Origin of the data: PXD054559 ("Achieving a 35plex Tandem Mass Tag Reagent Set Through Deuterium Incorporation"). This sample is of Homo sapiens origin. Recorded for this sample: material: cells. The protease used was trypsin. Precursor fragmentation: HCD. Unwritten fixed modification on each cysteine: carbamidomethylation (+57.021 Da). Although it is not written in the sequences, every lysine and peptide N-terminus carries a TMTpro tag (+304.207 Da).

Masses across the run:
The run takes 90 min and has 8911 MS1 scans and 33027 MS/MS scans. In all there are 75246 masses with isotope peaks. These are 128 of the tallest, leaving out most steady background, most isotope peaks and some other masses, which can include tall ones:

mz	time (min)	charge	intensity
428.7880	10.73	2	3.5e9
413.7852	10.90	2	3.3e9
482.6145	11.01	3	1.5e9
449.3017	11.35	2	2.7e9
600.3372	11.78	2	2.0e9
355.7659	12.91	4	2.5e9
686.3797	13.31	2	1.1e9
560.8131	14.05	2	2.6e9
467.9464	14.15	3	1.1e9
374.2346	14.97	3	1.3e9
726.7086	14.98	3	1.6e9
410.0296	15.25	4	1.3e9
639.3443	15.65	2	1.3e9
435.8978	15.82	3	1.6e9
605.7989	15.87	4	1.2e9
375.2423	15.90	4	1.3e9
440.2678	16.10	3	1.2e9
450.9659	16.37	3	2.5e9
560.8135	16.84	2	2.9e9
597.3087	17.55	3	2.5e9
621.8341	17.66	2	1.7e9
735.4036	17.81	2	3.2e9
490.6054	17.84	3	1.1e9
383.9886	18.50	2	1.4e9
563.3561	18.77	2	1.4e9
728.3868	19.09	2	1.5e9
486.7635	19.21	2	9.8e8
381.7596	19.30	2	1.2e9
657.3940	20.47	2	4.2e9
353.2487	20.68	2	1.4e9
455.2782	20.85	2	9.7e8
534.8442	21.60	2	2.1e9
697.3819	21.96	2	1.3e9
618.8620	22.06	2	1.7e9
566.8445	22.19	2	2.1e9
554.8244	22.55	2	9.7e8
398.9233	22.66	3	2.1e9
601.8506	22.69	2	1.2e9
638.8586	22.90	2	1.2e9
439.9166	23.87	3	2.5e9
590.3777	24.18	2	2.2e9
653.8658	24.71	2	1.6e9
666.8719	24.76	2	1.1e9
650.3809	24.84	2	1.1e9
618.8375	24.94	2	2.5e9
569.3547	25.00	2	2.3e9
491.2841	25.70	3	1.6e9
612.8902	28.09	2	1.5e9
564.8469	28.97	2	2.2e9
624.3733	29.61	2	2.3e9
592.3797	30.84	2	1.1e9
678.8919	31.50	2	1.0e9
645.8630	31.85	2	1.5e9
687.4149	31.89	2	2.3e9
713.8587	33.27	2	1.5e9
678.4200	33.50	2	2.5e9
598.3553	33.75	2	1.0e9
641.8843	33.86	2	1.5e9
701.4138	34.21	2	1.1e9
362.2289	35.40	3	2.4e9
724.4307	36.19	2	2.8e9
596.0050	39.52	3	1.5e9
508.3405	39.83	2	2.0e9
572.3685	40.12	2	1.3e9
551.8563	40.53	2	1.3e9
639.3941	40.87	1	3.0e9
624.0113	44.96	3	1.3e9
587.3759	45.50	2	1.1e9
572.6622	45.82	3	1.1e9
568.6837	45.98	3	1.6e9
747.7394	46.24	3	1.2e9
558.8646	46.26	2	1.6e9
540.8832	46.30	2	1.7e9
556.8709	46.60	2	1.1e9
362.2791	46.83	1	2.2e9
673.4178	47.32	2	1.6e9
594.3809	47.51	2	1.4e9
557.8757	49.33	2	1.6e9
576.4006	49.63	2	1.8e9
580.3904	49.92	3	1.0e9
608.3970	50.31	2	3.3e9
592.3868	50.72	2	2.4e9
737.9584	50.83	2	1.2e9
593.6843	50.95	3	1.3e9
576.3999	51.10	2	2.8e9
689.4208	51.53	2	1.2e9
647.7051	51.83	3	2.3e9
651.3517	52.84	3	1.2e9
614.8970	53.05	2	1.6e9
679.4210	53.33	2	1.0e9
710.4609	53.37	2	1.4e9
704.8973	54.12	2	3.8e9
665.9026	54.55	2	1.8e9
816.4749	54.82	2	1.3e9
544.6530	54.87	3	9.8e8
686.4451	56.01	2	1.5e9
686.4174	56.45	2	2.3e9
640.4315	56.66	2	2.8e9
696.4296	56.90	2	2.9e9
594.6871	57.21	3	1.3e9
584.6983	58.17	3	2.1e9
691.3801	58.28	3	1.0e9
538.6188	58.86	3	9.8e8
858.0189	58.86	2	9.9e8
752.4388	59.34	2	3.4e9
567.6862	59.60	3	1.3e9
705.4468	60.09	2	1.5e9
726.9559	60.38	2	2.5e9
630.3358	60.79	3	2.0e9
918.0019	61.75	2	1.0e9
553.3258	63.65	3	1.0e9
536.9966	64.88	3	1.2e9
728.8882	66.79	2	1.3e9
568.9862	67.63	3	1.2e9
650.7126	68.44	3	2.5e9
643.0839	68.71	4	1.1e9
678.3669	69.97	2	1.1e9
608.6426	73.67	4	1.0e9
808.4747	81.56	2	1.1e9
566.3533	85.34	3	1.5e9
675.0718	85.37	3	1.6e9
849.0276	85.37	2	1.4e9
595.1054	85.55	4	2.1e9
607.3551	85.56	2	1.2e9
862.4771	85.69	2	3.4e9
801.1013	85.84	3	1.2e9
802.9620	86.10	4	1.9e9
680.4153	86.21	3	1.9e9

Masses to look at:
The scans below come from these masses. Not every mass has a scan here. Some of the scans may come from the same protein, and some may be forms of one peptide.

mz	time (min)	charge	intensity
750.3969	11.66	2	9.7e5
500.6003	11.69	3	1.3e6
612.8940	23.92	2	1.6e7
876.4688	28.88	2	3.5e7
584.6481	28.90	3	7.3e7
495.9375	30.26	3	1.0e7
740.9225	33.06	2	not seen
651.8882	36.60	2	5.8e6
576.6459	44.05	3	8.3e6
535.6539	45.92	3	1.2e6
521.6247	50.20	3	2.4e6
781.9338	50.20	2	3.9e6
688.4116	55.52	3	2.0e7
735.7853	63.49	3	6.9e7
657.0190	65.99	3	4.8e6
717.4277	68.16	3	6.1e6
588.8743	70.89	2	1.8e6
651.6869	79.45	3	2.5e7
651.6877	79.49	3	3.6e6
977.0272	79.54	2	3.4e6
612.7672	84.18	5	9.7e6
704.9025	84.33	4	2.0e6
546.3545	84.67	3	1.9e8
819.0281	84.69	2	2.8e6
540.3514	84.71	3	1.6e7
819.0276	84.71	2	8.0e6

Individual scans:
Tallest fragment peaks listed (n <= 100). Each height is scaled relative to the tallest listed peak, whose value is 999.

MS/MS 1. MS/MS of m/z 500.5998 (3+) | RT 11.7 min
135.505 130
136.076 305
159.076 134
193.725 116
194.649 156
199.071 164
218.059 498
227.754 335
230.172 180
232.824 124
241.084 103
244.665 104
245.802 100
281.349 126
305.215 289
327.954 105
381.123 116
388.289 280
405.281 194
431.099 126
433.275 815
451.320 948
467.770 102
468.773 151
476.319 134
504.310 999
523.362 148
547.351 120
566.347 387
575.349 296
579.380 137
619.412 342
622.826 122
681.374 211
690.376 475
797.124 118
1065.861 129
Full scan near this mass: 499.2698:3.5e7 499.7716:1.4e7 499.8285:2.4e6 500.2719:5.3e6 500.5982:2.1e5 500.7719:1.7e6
Best candidate: QAADEDDK
Probability: 99%
Annotation:
305.215  intact tag
405.281  a1+
433.275  b1+
451.320  y1+
476.319  a2+
504.310  b2+
547.351  a3+
566.347  y2+
575.349  b3+
681.374  y3+
690.376  b4+

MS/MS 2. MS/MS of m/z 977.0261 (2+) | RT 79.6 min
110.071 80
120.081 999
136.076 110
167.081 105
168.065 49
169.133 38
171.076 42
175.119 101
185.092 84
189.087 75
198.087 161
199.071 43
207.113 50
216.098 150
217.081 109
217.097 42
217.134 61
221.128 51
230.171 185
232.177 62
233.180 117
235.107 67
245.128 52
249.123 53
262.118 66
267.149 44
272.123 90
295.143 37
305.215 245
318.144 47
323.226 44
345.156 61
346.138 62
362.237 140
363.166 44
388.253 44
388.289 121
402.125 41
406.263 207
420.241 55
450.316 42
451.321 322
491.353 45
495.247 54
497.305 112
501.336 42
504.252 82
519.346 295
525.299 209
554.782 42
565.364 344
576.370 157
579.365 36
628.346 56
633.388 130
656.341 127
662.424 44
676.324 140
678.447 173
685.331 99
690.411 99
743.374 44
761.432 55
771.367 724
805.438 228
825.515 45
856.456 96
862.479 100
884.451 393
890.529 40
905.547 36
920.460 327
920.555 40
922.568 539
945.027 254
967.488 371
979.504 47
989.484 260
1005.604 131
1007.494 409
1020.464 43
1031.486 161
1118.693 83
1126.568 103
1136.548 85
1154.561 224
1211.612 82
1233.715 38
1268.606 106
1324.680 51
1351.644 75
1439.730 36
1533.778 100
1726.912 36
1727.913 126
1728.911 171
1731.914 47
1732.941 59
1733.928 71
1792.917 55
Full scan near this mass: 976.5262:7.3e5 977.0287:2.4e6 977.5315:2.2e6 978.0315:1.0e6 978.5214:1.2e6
Best candidate: GYMDLM(ox)PFINK
Probability: 99%
Annotation:
120.081  immonium F
136.076  immonium Y
305.215  intact tag
362.237  b1+
451.321  y1+
497.305  a2+
525.299  b2+
565.364  y2+
628.346  a3+
656.341  b3+
678.447  y3+
743.374  a4+
771.367  b4+
825.515  y4+
856.456  a5+
884.451  b5+
905.547  y5-NH3+
922.568  y5+
945.027  precursor-CH4SO++
967.488  b6-CH4SO+
1005.604  y6-CH4SO+
1031.486  b6+
1118.693  y7-CH4SO+
1211.612  b8-CH4SO+
1233.715  y8-CH4SO+

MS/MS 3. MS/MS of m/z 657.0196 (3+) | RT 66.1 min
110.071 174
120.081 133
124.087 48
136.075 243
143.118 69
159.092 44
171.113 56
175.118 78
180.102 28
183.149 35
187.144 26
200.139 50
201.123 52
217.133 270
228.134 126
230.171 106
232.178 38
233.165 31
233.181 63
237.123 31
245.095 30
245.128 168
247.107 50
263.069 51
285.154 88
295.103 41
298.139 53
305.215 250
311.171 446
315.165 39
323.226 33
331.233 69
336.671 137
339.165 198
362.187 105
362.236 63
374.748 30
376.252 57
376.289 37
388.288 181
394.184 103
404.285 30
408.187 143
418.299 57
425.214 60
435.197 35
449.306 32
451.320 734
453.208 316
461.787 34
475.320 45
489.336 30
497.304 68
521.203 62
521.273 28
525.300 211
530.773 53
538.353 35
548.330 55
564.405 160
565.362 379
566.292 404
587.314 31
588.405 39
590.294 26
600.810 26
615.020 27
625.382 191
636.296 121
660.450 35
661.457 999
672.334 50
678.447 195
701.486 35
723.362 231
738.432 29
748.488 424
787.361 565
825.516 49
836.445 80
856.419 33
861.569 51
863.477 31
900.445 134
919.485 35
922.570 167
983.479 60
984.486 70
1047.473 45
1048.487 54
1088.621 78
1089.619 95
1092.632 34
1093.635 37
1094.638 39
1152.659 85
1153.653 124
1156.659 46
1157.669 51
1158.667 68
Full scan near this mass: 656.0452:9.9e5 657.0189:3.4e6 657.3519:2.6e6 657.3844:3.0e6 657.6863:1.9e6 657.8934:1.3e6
Relative to scan 2, this peptide measures about 16.00 Da heavier. Shared peaks include scan 2's b1+, b2+, y1+, y2+, y3+, y4+ and y5+. Shifted by that mass: scan 2's b3+ to 672.334, b4+ to 787.361, b5+ to 900.445, b6+ to 1047.473.
Best candidate: GYM(ox)DLM(ox)PFINK
Probability: 99%
Annotation:
120.081  immonium F
136.075  immonium Y
305.215  intact tag
362.236  b1+
451.320  y1+
461.787  y5++
497.304  a2+
525.300  b2+
548.330  y2-NH3+
565.362  y2+
672.334  b3+
678.447  y3+
723.362  b4-CH4SO+
787.361  b4+
825.516  y4+
836.445  b5-CH4SO+
900.445  b5+
922.570  y5+
983.479  b6-CH4SO+
984.486  b6-CH4SO+ 13C
1047.473  b6+

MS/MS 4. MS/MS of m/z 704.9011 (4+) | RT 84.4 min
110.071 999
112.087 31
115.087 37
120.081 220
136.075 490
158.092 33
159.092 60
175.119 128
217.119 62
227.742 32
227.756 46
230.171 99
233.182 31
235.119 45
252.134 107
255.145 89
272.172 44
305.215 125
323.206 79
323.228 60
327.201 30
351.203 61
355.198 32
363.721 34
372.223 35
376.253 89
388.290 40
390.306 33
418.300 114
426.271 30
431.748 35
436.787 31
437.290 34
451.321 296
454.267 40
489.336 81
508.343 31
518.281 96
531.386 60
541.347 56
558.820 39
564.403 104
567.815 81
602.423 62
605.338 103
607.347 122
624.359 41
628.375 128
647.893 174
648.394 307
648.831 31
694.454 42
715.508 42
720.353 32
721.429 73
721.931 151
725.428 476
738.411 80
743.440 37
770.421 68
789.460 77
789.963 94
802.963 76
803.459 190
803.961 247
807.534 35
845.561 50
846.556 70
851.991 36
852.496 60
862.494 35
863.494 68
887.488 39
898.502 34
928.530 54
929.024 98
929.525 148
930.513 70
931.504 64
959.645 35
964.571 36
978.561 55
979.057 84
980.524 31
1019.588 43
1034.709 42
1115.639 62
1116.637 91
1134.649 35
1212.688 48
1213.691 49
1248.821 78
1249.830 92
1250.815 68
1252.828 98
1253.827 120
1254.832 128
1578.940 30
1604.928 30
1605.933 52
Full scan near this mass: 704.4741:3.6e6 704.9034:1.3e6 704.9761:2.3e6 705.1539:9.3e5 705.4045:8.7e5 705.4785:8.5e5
Best candidate: LLQGRPPLDFYPPGVHPSGLVPR
Probability: 99%
Annotation:
110.071  immonium H
112.087  immonium R-NH3
120.081  immonium F
136.075  immonium Y
158.092  y1-NH3+
175.119  y1+
252.134  PPG internal
255.145  y2-NH3+
272.172  y2+
305.215  intact tag
351.203  PPGV internal
355.198  PSGL internal
390.306  a1+
418.300  b1+
431.748  y8++
436.787  b5++
437.290  b5++ 13C
454.267  PSGLV internal
531.386  b2+
541.347  y5+
628.375  y6+
647.893  b9++
721.429  b10++
725.428  y7+
802.963  b11++
862.494  y8+
928.530  b14++
929.024  b14++ 13C
929.525  b14++ 13C2
1115.639  y11+
1212.688  y12+
1213.691  y12+ 13C
1604.928  b11+
1605.933  b11+ 13C

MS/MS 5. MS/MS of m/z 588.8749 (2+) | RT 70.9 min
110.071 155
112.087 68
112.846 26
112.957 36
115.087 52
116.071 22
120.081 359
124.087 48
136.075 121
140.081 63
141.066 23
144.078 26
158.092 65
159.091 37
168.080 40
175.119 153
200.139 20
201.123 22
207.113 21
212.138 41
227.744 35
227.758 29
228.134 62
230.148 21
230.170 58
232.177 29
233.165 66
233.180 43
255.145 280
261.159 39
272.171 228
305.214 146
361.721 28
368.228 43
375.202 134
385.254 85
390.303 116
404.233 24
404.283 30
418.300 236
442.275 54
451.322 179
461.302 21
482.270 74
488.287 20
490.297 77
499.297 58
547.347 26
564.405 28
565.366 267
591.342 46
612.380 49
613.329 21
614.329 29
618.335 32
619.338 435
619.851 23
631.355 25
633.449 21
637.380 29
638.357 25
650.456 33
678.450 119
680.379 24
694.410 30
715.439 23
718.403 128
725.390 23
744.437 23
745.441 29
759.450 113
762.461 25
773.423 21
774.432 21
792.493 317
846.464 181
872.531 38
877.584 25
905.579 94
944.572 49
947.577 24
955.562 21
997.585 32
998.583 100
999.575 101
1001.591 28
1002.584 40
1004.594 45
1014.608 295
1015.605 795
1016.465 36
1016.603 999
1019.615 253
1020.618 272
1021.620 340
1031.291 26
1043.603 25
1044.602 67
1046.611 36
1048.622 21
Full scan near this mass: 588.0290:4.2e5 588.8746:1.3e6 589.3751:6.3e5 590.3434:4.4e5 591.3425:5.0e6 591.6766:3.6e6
Best candidate: IFINLPR
Probability: 99%
Annotation:
112.087  immonium R-NH3
120.081  immonium F
158.092  y1-NH3+
175.119  y1+
255.145  y2-NH3+
272.171  y2+
305.214  intact tag
368.228  y3-NH3+
375.202  FIN internal
385.254  y3+
390.303  a1+
418.300  b1+
482.270  y4-NH3+
488.287  FINL internal
499.297  y4+
565.366  b2+
612.380  y5+
650.456  a3+
678.450  b3+
759.450  y6+
792.493  b4+
877.584  a5+
905.579  b5+

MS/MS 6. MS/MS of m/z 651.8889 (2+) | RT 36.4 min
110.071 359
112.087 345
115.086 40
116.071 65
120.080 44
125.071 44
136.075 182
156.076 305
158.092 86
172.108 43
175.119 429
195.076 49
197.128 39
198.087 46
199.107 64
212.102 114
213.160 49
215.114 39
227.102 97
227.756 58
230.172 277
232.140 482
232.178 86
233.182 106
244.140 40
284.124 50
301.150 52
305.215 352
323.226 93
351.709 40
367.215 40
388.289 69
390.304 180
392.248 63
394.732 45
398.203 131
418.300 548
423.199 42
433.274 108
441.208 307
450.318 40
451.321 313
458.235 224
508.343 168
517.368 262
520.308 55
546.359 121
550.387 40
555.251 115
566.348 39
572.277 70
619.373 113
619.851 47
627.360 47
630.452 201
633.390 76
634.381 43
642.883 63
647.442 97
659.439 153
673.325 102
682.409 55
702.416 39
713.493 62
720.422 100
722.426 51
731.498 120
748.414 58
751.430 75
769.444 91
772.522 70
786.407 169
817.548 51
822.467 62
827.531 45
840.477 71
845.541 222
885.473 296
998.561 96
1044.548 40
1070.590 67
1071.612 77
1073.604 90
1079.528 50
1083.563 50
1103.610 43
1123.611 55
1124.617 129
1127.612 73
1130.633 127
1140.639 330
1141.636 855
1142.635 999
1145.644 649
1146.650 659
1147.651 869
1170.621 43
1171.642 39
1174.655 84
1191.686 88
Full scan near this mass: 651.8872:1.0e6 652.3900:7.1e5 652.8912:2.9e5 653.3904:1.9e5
Best candidate: LVLTNPEGR
Probability: 99%
Annotation:
112.087  immonium R-NH3
158.092  y1-NH3+
175.119  y1+
215.114  y2-NH3+
232.140  y2+
284.124  PEG internal
305.215  intact tag
390.304  a1+
418.300  b1+
441.208  y4-NH3+
458.235  y4+
517.368  b2+
555.251  y5-NH3+
572.277  y5+
630.452  b3+
642.883  precursor-H2O++
673.325  y6+
713.493  b4-H2O+
731.498  b4+
786.407  y7+
817.548  a5+
827.531  b5-H2O+
845.541  b5+
885.473  y8+

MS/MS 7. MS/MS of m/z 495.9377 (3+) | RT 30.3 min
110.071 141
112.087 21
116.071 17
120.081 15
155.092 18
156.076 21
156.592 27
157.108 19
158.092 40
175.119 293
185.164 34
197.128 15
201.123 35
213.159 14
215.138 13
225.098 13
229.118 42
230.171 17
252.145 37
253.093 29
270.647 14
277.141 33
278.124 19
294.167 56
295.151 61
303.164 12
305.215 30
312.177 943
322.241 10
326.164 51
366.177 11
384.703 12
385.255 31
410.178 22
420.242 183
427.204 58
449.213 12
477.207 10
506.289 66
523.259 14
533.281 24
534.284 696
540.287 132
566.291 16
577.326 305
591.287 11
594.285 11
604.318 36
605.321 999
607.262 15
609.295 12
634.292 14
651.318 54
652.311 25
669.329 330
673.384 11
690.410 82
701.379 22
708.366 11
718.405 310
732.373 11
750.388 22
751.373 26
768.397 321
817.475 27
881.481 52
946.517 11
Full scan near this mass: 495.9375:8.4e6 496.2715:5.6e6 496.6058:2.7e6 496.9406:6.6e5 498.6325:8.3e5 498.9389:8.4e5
Best candidate: DNALVELDHR
Probability: 99%
Annotation:
110.071  immonium H
112.087  immonium R-NH3
156.592  y2++
157.108  y1-H2O+
158.092  y1-NH3+
175.119  y1+
185.164  LV-CO internal
201.123  VE-CO internal
213.159  LV internal
225.098  DH-CO internal
229.118  VE internal
253.093  DH internal
270.647  y4++
294.167  y2-H2O+
295.151  y2-NH3+
305.215  intact tag
312.177  y2+
326.164  y5-H2O++
366.177  LDH internal
384.703  y6++
410.178  y3-NH3+
420.242  b1+
427.204  y3+
506.289  a2+
523.259  y4-NH3+
534.284  b2+
540.287  y4+
577.326  a3+
605.321  b3+
651.318  y5-H2O+
669.329  y5+
690.410  a4+
701.379  b4-NH3+
718.405  b4+
750.388  y6-H2O+
751.373  y6-NH3+
768.397  y6+
817.475  b5+
881.481  y7+
946.517  b6+

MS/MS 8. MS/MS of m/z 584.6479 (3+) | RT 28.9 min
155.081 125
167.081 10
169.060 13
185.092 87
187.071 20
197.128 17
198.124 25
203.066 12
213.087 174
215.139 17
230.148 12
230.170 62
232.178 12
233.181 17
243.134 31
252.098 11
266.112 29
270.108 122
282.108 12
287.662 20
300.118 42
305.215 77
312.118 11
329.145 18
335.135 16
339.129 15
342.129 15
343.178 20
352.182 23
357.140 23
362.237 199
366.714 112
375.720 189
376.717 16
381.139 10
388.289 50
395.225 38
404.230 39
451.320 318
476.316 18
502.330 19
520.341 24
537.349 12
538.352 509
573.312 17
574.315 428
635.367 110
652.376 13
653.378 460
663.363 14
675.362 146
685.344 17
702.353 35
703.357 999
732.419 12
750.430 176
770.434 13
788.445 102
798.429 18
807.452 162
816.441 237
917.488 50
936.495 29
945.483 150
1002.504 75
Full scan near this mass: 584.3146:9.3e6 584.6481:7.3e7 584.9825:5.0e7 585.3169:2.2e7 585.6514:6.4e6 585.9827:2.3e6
Best candidate: GPDELEGPDSK
Probability: 99%
Annotation:
155.081  GP internal
169.060  EG-H2O internal
185.092  PD-CO internal
187.071  EG internal
203.066  DS internal
213.087  PD internal
215.139  EL-CO internal
243.134  EL internal
270.108  GPD internal
282.108  PDS-H2O internal
300.118  PDS internal
305.215  intact tag
342.129  PDE internal
357.140  GPDS internal
362.237  b1+
366.714  y4-H2O++
375.720  y4++
395.225  y5-H2O++
404.230  y5++
451.320  y1+
520.341  y2-H2O+
538.352  y2+
574.315  b3+
635.367  y3-H2O+
653.378  y3+
675.362  a4+
685.344  b4-H2O+
703.357  b4+
732.419  y4-H2O+
750.430  y4+
788.445  a5+
798.429  b5-H2O+
807.452  y5+
816.441  b5+
917.488  a6+
936.495  y6+
945.483  b6+
1002.504  b7+

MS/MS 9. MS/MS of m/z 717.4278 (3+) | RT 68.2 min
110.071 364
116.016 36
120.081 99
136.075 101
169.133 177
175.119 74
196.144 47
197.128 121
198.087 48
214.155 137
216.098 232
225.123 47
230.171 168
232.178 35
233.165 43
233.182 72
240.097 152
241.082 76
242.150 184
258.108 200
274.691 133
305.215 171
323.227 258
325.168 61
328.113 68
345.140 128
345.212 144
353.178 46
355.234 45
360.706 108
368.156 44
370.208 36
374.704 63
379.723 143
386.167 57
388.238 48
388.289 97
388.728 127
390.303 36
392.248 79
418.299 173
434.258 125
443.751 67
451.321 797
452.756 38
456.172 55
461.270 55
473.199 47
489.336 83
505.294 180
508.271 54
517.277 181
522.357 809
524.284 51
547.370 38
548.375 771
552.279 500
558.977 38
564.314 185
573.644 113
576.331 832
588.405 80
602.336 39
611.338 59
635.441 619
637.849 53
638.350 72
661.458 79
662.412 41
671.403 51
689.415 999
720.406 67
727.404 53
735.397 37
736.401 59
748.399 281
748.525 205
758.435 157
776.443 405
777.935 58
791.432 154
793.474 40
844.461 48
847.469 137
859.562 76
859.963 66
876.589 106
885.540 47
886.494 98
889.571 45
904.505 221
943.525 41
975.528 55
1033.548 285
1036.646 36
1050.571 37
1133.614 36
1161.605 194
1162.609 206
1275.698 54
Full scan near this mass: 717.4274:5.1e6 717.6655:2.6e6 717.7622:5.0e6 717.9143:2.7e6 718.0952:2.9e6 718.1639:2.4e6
Best candidate: EAALSQEQIQILAK
Probability: 99%
Annotation:
198.087  SQ-H2O internal
214.155  QI-CO internal
216.098  SQ internal
240.097  QE-H2O internal
242.150  QI internal
258.108  QE internal
305.215  intact tag
345.140  SQE internal
355.234  IQI internal
368.156  QEQ-H2O internal
370.208  QIQ internal
386.167  QEQ internal
434.258  b1+
451.321  y1+
473.199  SQEQ internal
505.294  b2+
522.357  y2+
576.331  b3+
635.441  y3+
671.403  b4-H2O+
689.415  b4+
748.525  y4+
758.435  b5-H2O+
776.443  b5+
859.562  y5-NH3+
876.589  y5+
886.494  b6-H2O+
904.505  b6+
1033.548  b7+
1133.614  a8+
1161.605  b8+
1162.609  b8+ 13C

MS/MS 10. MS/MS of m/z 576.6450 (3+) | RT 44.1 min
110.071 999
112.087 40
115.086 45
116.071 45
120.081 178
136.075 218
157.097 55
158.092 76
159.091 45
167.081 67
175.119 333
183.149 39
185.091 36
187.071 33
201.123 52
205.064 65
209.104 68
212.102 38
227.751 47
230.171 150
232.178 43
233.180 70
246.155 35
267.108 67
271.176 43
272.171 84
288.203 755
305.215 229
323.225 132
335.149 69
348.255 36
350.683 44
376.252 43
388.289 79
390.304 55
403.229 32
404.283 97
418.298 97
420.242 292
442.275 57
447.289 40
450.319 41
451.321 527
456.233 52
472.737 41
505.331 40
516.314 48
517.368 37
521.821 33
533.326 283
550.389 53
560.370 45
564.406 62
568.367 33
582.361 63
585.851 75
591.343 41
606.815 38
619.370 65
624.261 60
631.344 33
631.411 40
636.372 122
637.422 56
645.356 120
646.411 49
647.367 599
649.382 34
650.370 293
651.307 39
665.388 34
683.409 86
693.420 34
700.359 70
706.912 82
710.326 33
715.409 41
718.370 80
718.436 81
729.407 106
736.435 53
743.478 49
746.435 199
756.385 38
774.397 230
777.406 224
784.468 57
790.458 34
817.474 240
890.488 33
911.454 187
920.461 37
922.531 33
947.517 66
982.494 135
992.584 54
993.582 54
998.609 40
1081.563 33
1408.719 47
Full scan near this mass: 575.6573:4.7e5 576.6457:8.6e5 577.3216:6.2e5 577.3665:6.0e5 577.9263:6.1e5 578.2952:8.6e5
Best candidate: DLNVAHEEIDLR
Probability: 99%
Annotation:
110.071  immonium H
112.087  immonium R-NH3
158.092  y1-NH3+
175.119  y1+
209.104  AH internal
267.108  HE internal
271.176  y2-NH3+
288.203  y2+
305.215  intact tag
403.229  y3+
420.242  b1+
456.233  y7++
505.331  a2+
516.314  y4+
533.326  b2+
606.815  b8++
619.370  a3+
645.356  y5+
647.367  b3+
718.436  a4+
729.407  b4-NH3+
746.435  b4+
756.385  y6-H2O+
774.397  y6+
777.406  b11++
817.474  b5+
911.454  y7+
982.494  y8+
1081.563  y9+

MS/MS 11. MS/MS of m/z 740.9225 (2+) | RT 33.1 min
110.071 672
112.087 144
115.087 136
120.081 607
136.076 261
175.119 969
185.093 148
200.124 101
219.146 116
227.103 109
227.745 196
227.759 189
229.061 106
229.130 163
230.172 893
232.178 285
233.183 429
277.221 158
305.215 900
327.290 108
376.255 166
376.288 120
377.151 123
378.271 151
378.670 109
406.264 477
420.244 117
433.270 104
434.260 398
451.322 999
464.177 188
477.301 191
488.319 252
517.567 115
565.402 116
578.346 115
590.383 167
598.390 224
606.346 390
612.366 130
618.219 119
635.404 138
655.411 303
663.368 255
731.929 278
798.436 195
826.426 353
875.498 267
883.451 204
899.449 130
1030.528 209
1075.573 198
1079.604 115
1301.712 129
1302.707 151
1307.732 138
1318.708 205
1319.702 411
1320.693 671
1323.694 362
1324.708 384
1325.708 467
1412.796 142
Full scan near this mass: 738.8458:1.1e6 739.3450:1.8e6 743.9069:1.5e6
Best candidate: TAEGYGFK
Probability: 90%
Annotation:
120.081  immonium F
136.076  immonium Y
305.215  intact tag
378.271  a1+
406.264  b1+
451.322  y1+
477.301  b2+
578.346  a3+
598.390  y2+
606.346  b3+
655.411  y3+
663.368  b4+
798.436  a5+
826.426  b5+
875.498  y5+
883.451  b6+
1030.528  b7+
1075.573  y7+

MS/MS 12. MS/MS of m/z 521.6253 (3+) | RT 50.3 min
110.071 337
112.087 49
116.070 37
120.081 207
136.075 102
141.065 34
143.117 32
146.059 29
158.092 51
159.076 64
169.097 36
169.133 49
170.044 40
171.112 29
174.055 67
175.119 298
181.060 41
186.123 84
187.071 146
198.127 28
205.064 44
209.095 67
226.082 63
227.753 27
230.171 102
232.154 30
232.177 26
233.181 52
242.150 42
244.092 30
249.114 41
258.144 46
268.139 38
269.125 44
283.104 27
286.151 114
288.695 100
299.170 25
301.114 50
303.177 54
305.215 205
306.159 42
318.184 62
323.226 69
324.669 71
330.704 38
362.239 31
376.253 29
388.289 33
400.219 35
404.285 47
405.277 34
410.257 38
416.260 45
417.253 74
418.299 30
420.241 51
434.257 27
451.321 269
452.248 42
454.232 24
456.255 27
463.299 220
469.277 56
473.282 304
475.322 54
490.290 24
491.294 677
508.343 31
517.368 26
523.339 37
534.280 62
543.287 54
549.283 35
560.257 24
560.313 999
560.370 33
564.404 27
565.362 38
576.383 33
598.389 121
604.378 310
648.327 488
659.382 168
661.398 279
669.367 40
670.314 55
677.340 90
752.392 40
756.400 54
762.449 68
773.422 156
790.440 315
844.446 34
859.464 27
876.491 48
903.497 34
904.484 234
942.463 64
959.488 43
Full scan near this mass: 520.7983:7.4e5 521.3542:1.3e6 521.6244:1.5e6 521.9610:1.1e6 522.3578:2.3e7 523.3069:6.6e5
Best candidate: WIGENVSGLQR
Probability: 99%
Annotation:
112.087  immonium R-NH3
143.117  IG-CO internal
158.092  y1-NH3+
159.076  GE-CO internal
171.112  IG internal
175.119  y1+
187.071  GE internal
226.082  EN-H2O internal
242.150  LQ internal
244.092  EN internal
258.144  SGL internal
283.104  GEN-H2O internal
286.151  y2-NH3+
299.170  GLQ internal
301.114  GEN internal
303.177  y2+
305.215  intact tag
416.260  y3+
456.255  y4-NH3+
463.299  a1+
473.282  y4+
491.294  b1+
543.287  y5-NH3+
560.313  y5+
576.383  a2+
604.378  b2+
659.382  y6+
661.398  b3+
756.400  y7-NH3+
762.449  a4+
773.422  y7+
790.440  b4+
876.491  a5+
904.484  b5+
942.463  y9-NH3+
959.488  y9+

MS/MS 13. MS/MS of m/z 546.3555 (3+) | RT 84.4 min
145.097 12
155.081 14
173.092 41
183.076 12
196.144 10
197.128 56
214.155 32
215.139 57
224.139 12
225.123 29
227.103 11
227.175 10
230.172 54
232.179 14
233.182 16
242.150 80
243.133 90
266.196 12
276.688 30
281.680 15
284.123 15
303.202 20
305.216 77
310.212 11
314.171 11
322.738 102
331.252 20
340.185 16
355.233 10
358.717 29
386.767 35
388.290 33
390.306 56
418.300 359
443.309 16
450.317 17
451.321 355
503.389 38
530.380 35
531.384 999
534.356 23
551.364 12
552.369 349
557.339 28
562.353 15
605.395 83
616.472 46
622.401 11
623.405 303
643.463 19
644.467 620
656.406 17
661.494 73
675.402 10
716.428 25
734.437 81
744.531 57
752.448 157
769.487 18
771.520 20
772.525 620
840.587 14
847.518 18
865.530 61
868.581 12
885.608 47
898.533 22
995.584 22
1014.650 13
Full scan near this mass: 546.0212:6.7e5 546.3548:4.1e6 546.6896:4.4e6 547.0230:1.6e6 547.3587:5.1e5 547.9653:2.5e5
Best candidate: LLLQLEATK
Probability: 99%
Annotation:
145.097  AT-CO internal
155.081  AT-H2O internal
173.092  AT internal
214.155  LQ-CO internal
215.139  LE-CO internal
225.123  LE-H2O internal
227.175  LL internal
242.150  LQ internal
243.133  LE internal
276.688  y2++
303.202  y3-H2O++
305.216  intact tag
314.171  LEA internal
355.233  LLQ internal
390.306  a1+
418.300  b1+
451.321  y1+
503.389  a2+
531.384  b2+
534.356  y2-H2O+
552.369  y2+
605.395  y3-H2O+
616.472  a3+
623.405  y3+
644.467  b3+
734.437  y4-H2O+
744.531  a4+
752.448  y4+
772.525  b4+
847.518  y5-H2O+
865.530  y5+
868.581  b5-NH3+
885.608  b5+
1014.650  b6+

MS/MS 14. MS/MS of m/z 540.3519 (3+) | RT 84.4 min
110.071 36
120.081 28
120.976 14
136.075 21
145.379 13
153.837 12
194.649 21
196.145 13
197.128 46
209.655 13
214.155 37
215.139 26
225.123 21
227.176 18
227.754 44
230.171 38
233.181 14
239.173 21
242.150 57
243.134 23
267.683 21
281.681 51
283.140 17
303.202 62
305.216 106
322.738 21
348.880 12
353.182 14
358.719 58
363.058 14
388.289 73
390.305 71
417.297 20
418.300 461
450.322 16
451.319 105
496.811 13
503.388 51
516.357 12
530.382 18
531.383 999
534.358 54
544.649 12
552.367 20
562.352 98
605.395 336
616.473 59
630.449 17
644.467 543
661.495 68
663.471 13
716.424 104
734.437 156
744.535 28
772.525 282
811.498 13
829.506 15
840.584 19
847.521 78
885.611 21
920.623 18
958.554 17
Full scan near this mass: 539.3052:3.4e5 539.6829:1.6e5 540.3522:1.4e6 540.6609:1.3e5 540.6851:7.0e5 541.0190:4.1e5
Compared with scan 13, the neutral mass is about 18.01 Da lighter. Shared peaks include that scan's b1+, b2+, b3+, b4+, b5+ and y1+. Shifted by that mass, divided by the ion's charge: scan 13's y2+ to 534.358, y2++ to 267.683, y3+ to 605.395, y4+ to 734.437, y5+ to 847.521.
Best candidate: LLLQLEAT(-h2o)K
Probability: 90%
Annotation:
214.155  LQ-CO internal
215.139  LE-CO internal
225.123  LE-H2O internal
227.176  LL internal
242.150  LQ internal
243.134  LE internal
267.683  y2++
303.202  y3++
305.216  intact tag
358.719  y4-H2O++
390.305  a1+
418.300  b1+
451.319  y1+
503.388  a2+
531.383  b2+
534.358  y2+
605.395  y3+
616.473  a3+
644.467  b3+
716.424  y4-H2O+
734.437  y4+
744.535  a4+
772.525  b4+
829.506  y5-H2O+
847.521  y5+
885.611  b5+
958.554  y6-NH3+

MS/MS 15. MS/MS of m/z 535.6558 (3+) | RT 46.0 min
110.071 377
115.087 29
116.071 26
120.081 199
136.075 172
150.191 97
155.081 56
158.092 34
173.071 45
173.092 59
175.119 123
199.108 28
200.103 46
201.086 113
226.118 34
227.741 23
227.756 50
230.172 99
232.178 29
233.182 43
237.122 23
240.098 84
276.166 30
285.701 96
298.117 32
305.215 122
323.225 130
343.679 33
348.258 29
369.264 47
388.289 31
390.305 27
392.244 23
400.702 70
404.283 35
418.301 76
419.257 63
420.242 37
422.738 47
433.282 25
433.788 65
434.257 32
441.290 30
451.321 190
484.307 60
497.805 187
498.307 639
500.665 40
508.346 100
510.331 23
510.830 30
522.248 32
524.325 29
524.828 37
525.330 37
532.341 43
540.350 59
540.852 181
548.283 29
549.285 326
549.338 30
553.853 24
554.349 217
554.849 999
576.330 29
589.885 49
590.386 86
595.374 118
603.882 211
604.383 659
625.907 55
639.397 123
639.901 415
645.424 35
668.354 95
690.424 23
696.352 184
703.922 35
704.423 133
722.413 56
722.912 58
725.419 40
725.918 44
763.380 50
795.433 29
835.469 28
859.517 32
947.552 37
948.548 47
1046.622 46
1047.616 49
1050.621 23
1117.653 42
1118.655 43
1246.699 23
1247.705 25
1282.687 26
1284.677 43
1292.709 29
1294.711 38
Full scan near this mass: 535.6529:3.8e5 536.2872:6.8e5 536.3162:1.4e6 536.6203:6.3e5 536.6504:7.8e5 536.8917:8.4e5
Best candidate: no peptide assigned

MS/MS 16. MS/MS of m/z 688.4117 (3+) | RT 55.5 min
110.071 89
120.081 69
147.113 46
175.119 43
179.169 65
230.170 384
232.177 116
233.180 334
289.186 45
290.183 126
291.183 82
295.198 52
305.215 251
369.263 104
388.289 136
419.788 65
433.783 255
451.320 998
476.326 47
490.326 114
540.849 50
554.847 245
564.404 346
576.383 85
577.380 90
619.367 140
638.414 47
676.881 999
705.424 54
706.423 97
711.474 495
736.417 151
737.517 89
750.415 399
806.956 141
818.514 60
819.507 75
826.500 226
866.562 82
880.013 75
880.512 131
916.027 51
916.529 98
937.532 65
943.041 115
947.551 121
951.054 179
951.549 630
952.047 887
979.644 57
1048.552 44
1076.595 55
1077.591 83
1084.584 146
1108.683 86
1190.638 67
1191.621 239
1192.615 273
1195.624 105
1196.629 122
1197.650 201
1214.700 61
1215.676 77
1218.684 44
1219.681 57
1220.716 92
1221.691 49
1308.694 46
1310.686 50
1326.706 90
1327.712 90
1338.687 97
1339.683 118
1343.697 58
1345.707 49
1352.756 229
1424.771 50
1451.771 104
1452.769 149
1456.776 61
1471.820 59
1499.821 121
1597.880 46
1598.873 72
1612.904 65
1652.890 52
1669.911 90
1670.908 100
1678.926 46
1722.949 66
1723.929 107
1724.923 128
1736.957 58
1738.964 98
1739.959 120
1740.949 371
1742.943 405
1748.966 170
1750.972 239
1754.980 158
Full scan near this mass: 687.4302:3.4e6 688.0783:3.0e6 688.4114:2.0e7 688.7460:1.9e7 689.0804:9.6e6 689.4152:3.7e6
Best candidate: KELEEDFIK
Probability: 99%
Annotation:
120.081  immonium F
305.215  intact tag
369.263  b1++
433.783  b2++
451.320  y1+
490.326  b3++
554.847  b4++
564.404  y2+
619.367  b5++
676.881  b6++
711.474  y3+
737.517  b1+
750.415  b7++
806.956  b8++
826.500  y4+
866.562  b2+
937.532  y5-H2O+
979.644  b3+
1084.584  y6+
1108.683  b4+
1308.694  y8-H2O+
1326.706  y8+
1327.712  y8+ 13C
1352.756  b6+
1471.820  a7+
1499.821  b7+
1612.904  b8+

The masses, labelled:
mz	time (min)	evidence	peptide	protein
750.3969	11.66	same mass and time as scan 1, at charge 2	QAADEDDK	PRRC2A
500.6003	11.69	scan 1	QAADEDDK	PRRC2A
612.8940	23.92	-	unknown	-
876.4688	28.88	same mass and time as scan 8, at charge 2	GPDELEGPDSK	PRRC2A
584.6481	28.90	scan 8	GPDELEGPDSK	PRRC2A
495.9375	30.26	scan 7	DNALVELDHR	DDHD1
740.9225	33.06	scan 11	TAEGYGFK	PTPRU
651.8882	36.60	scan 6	LVLTNPEGR	PTPRU
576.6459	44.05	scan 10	DLNVAHEEIDLR	APEX1
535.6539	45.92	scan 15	unknown	-
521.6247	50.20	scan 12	WIGENVSGLQR	COTL1
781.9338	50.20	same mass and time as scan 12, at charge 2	WIGENVSGLQR	COTL1
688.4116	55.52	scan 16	KELEEDFIK	COTL1
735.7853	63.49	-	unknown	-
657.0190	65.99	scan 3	GYM(ox)DLM(ox)PFINK	TXNL1
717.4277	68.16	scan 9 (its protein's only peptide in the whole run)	EAALSQEQIQILAK	BACH1 (rests on one peptide)
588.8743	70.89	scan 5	IFINLPR	TXNL1
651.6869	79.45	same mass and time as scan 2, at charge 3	GYMDLM(ox)PFINK	TXNL1
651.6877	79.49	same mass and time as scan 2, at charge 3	GYMDLM(ox)PFINK	TXNL1
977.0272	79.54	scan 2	GYMDLM(ox)PFINK	TXNL1
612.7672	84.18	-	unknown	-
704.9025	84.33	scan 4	LLQGRPPLDFYPPGVHPSGLVPR	PRRC2A
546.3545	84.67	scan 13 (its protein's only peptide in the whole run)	LLLQLEATK	DCTN2 (rests on one peptide)
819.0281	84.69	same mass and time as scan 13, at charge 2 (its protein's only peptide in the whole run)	LLLQLEATK	DCTN2 (rests on one peptide)
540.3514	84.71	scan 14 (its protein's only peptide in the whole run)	LLLQLEAT(-h2o)K	DCTN2 (rests on one peptide)
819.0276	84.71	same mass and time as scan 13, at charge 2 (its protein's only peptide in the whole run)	LLLQLEATK	DCTN2 (rests on one peptide)

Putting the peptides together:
- Scans 1, 4 and 8: 3 peptides of Protein PRRC2A (PRRC2A, P48634). These scans cover residues 214-224, 734-756 and 812-819 of its 2157 residues.
- Scans 2, 3 and 5: 2 peptides of Thioredoxin-like protein 1 (TXNL1, O43396). These scans cover residues 122-132 and 196-202 of its 289 residues.
- Scans 6 and 11: 2 peptides of Receptor-type tyrosine-protein phosphatase U (PTPRU, Q92729). These scans cover residues 463-471 and 888-895 of its 1446 residues.
- Scans 12 and 16: 2 peptides of Coactosin-like protein (COTL1, Q14019). These scans cover residues 81-91 and 118-126 of its 142 residues.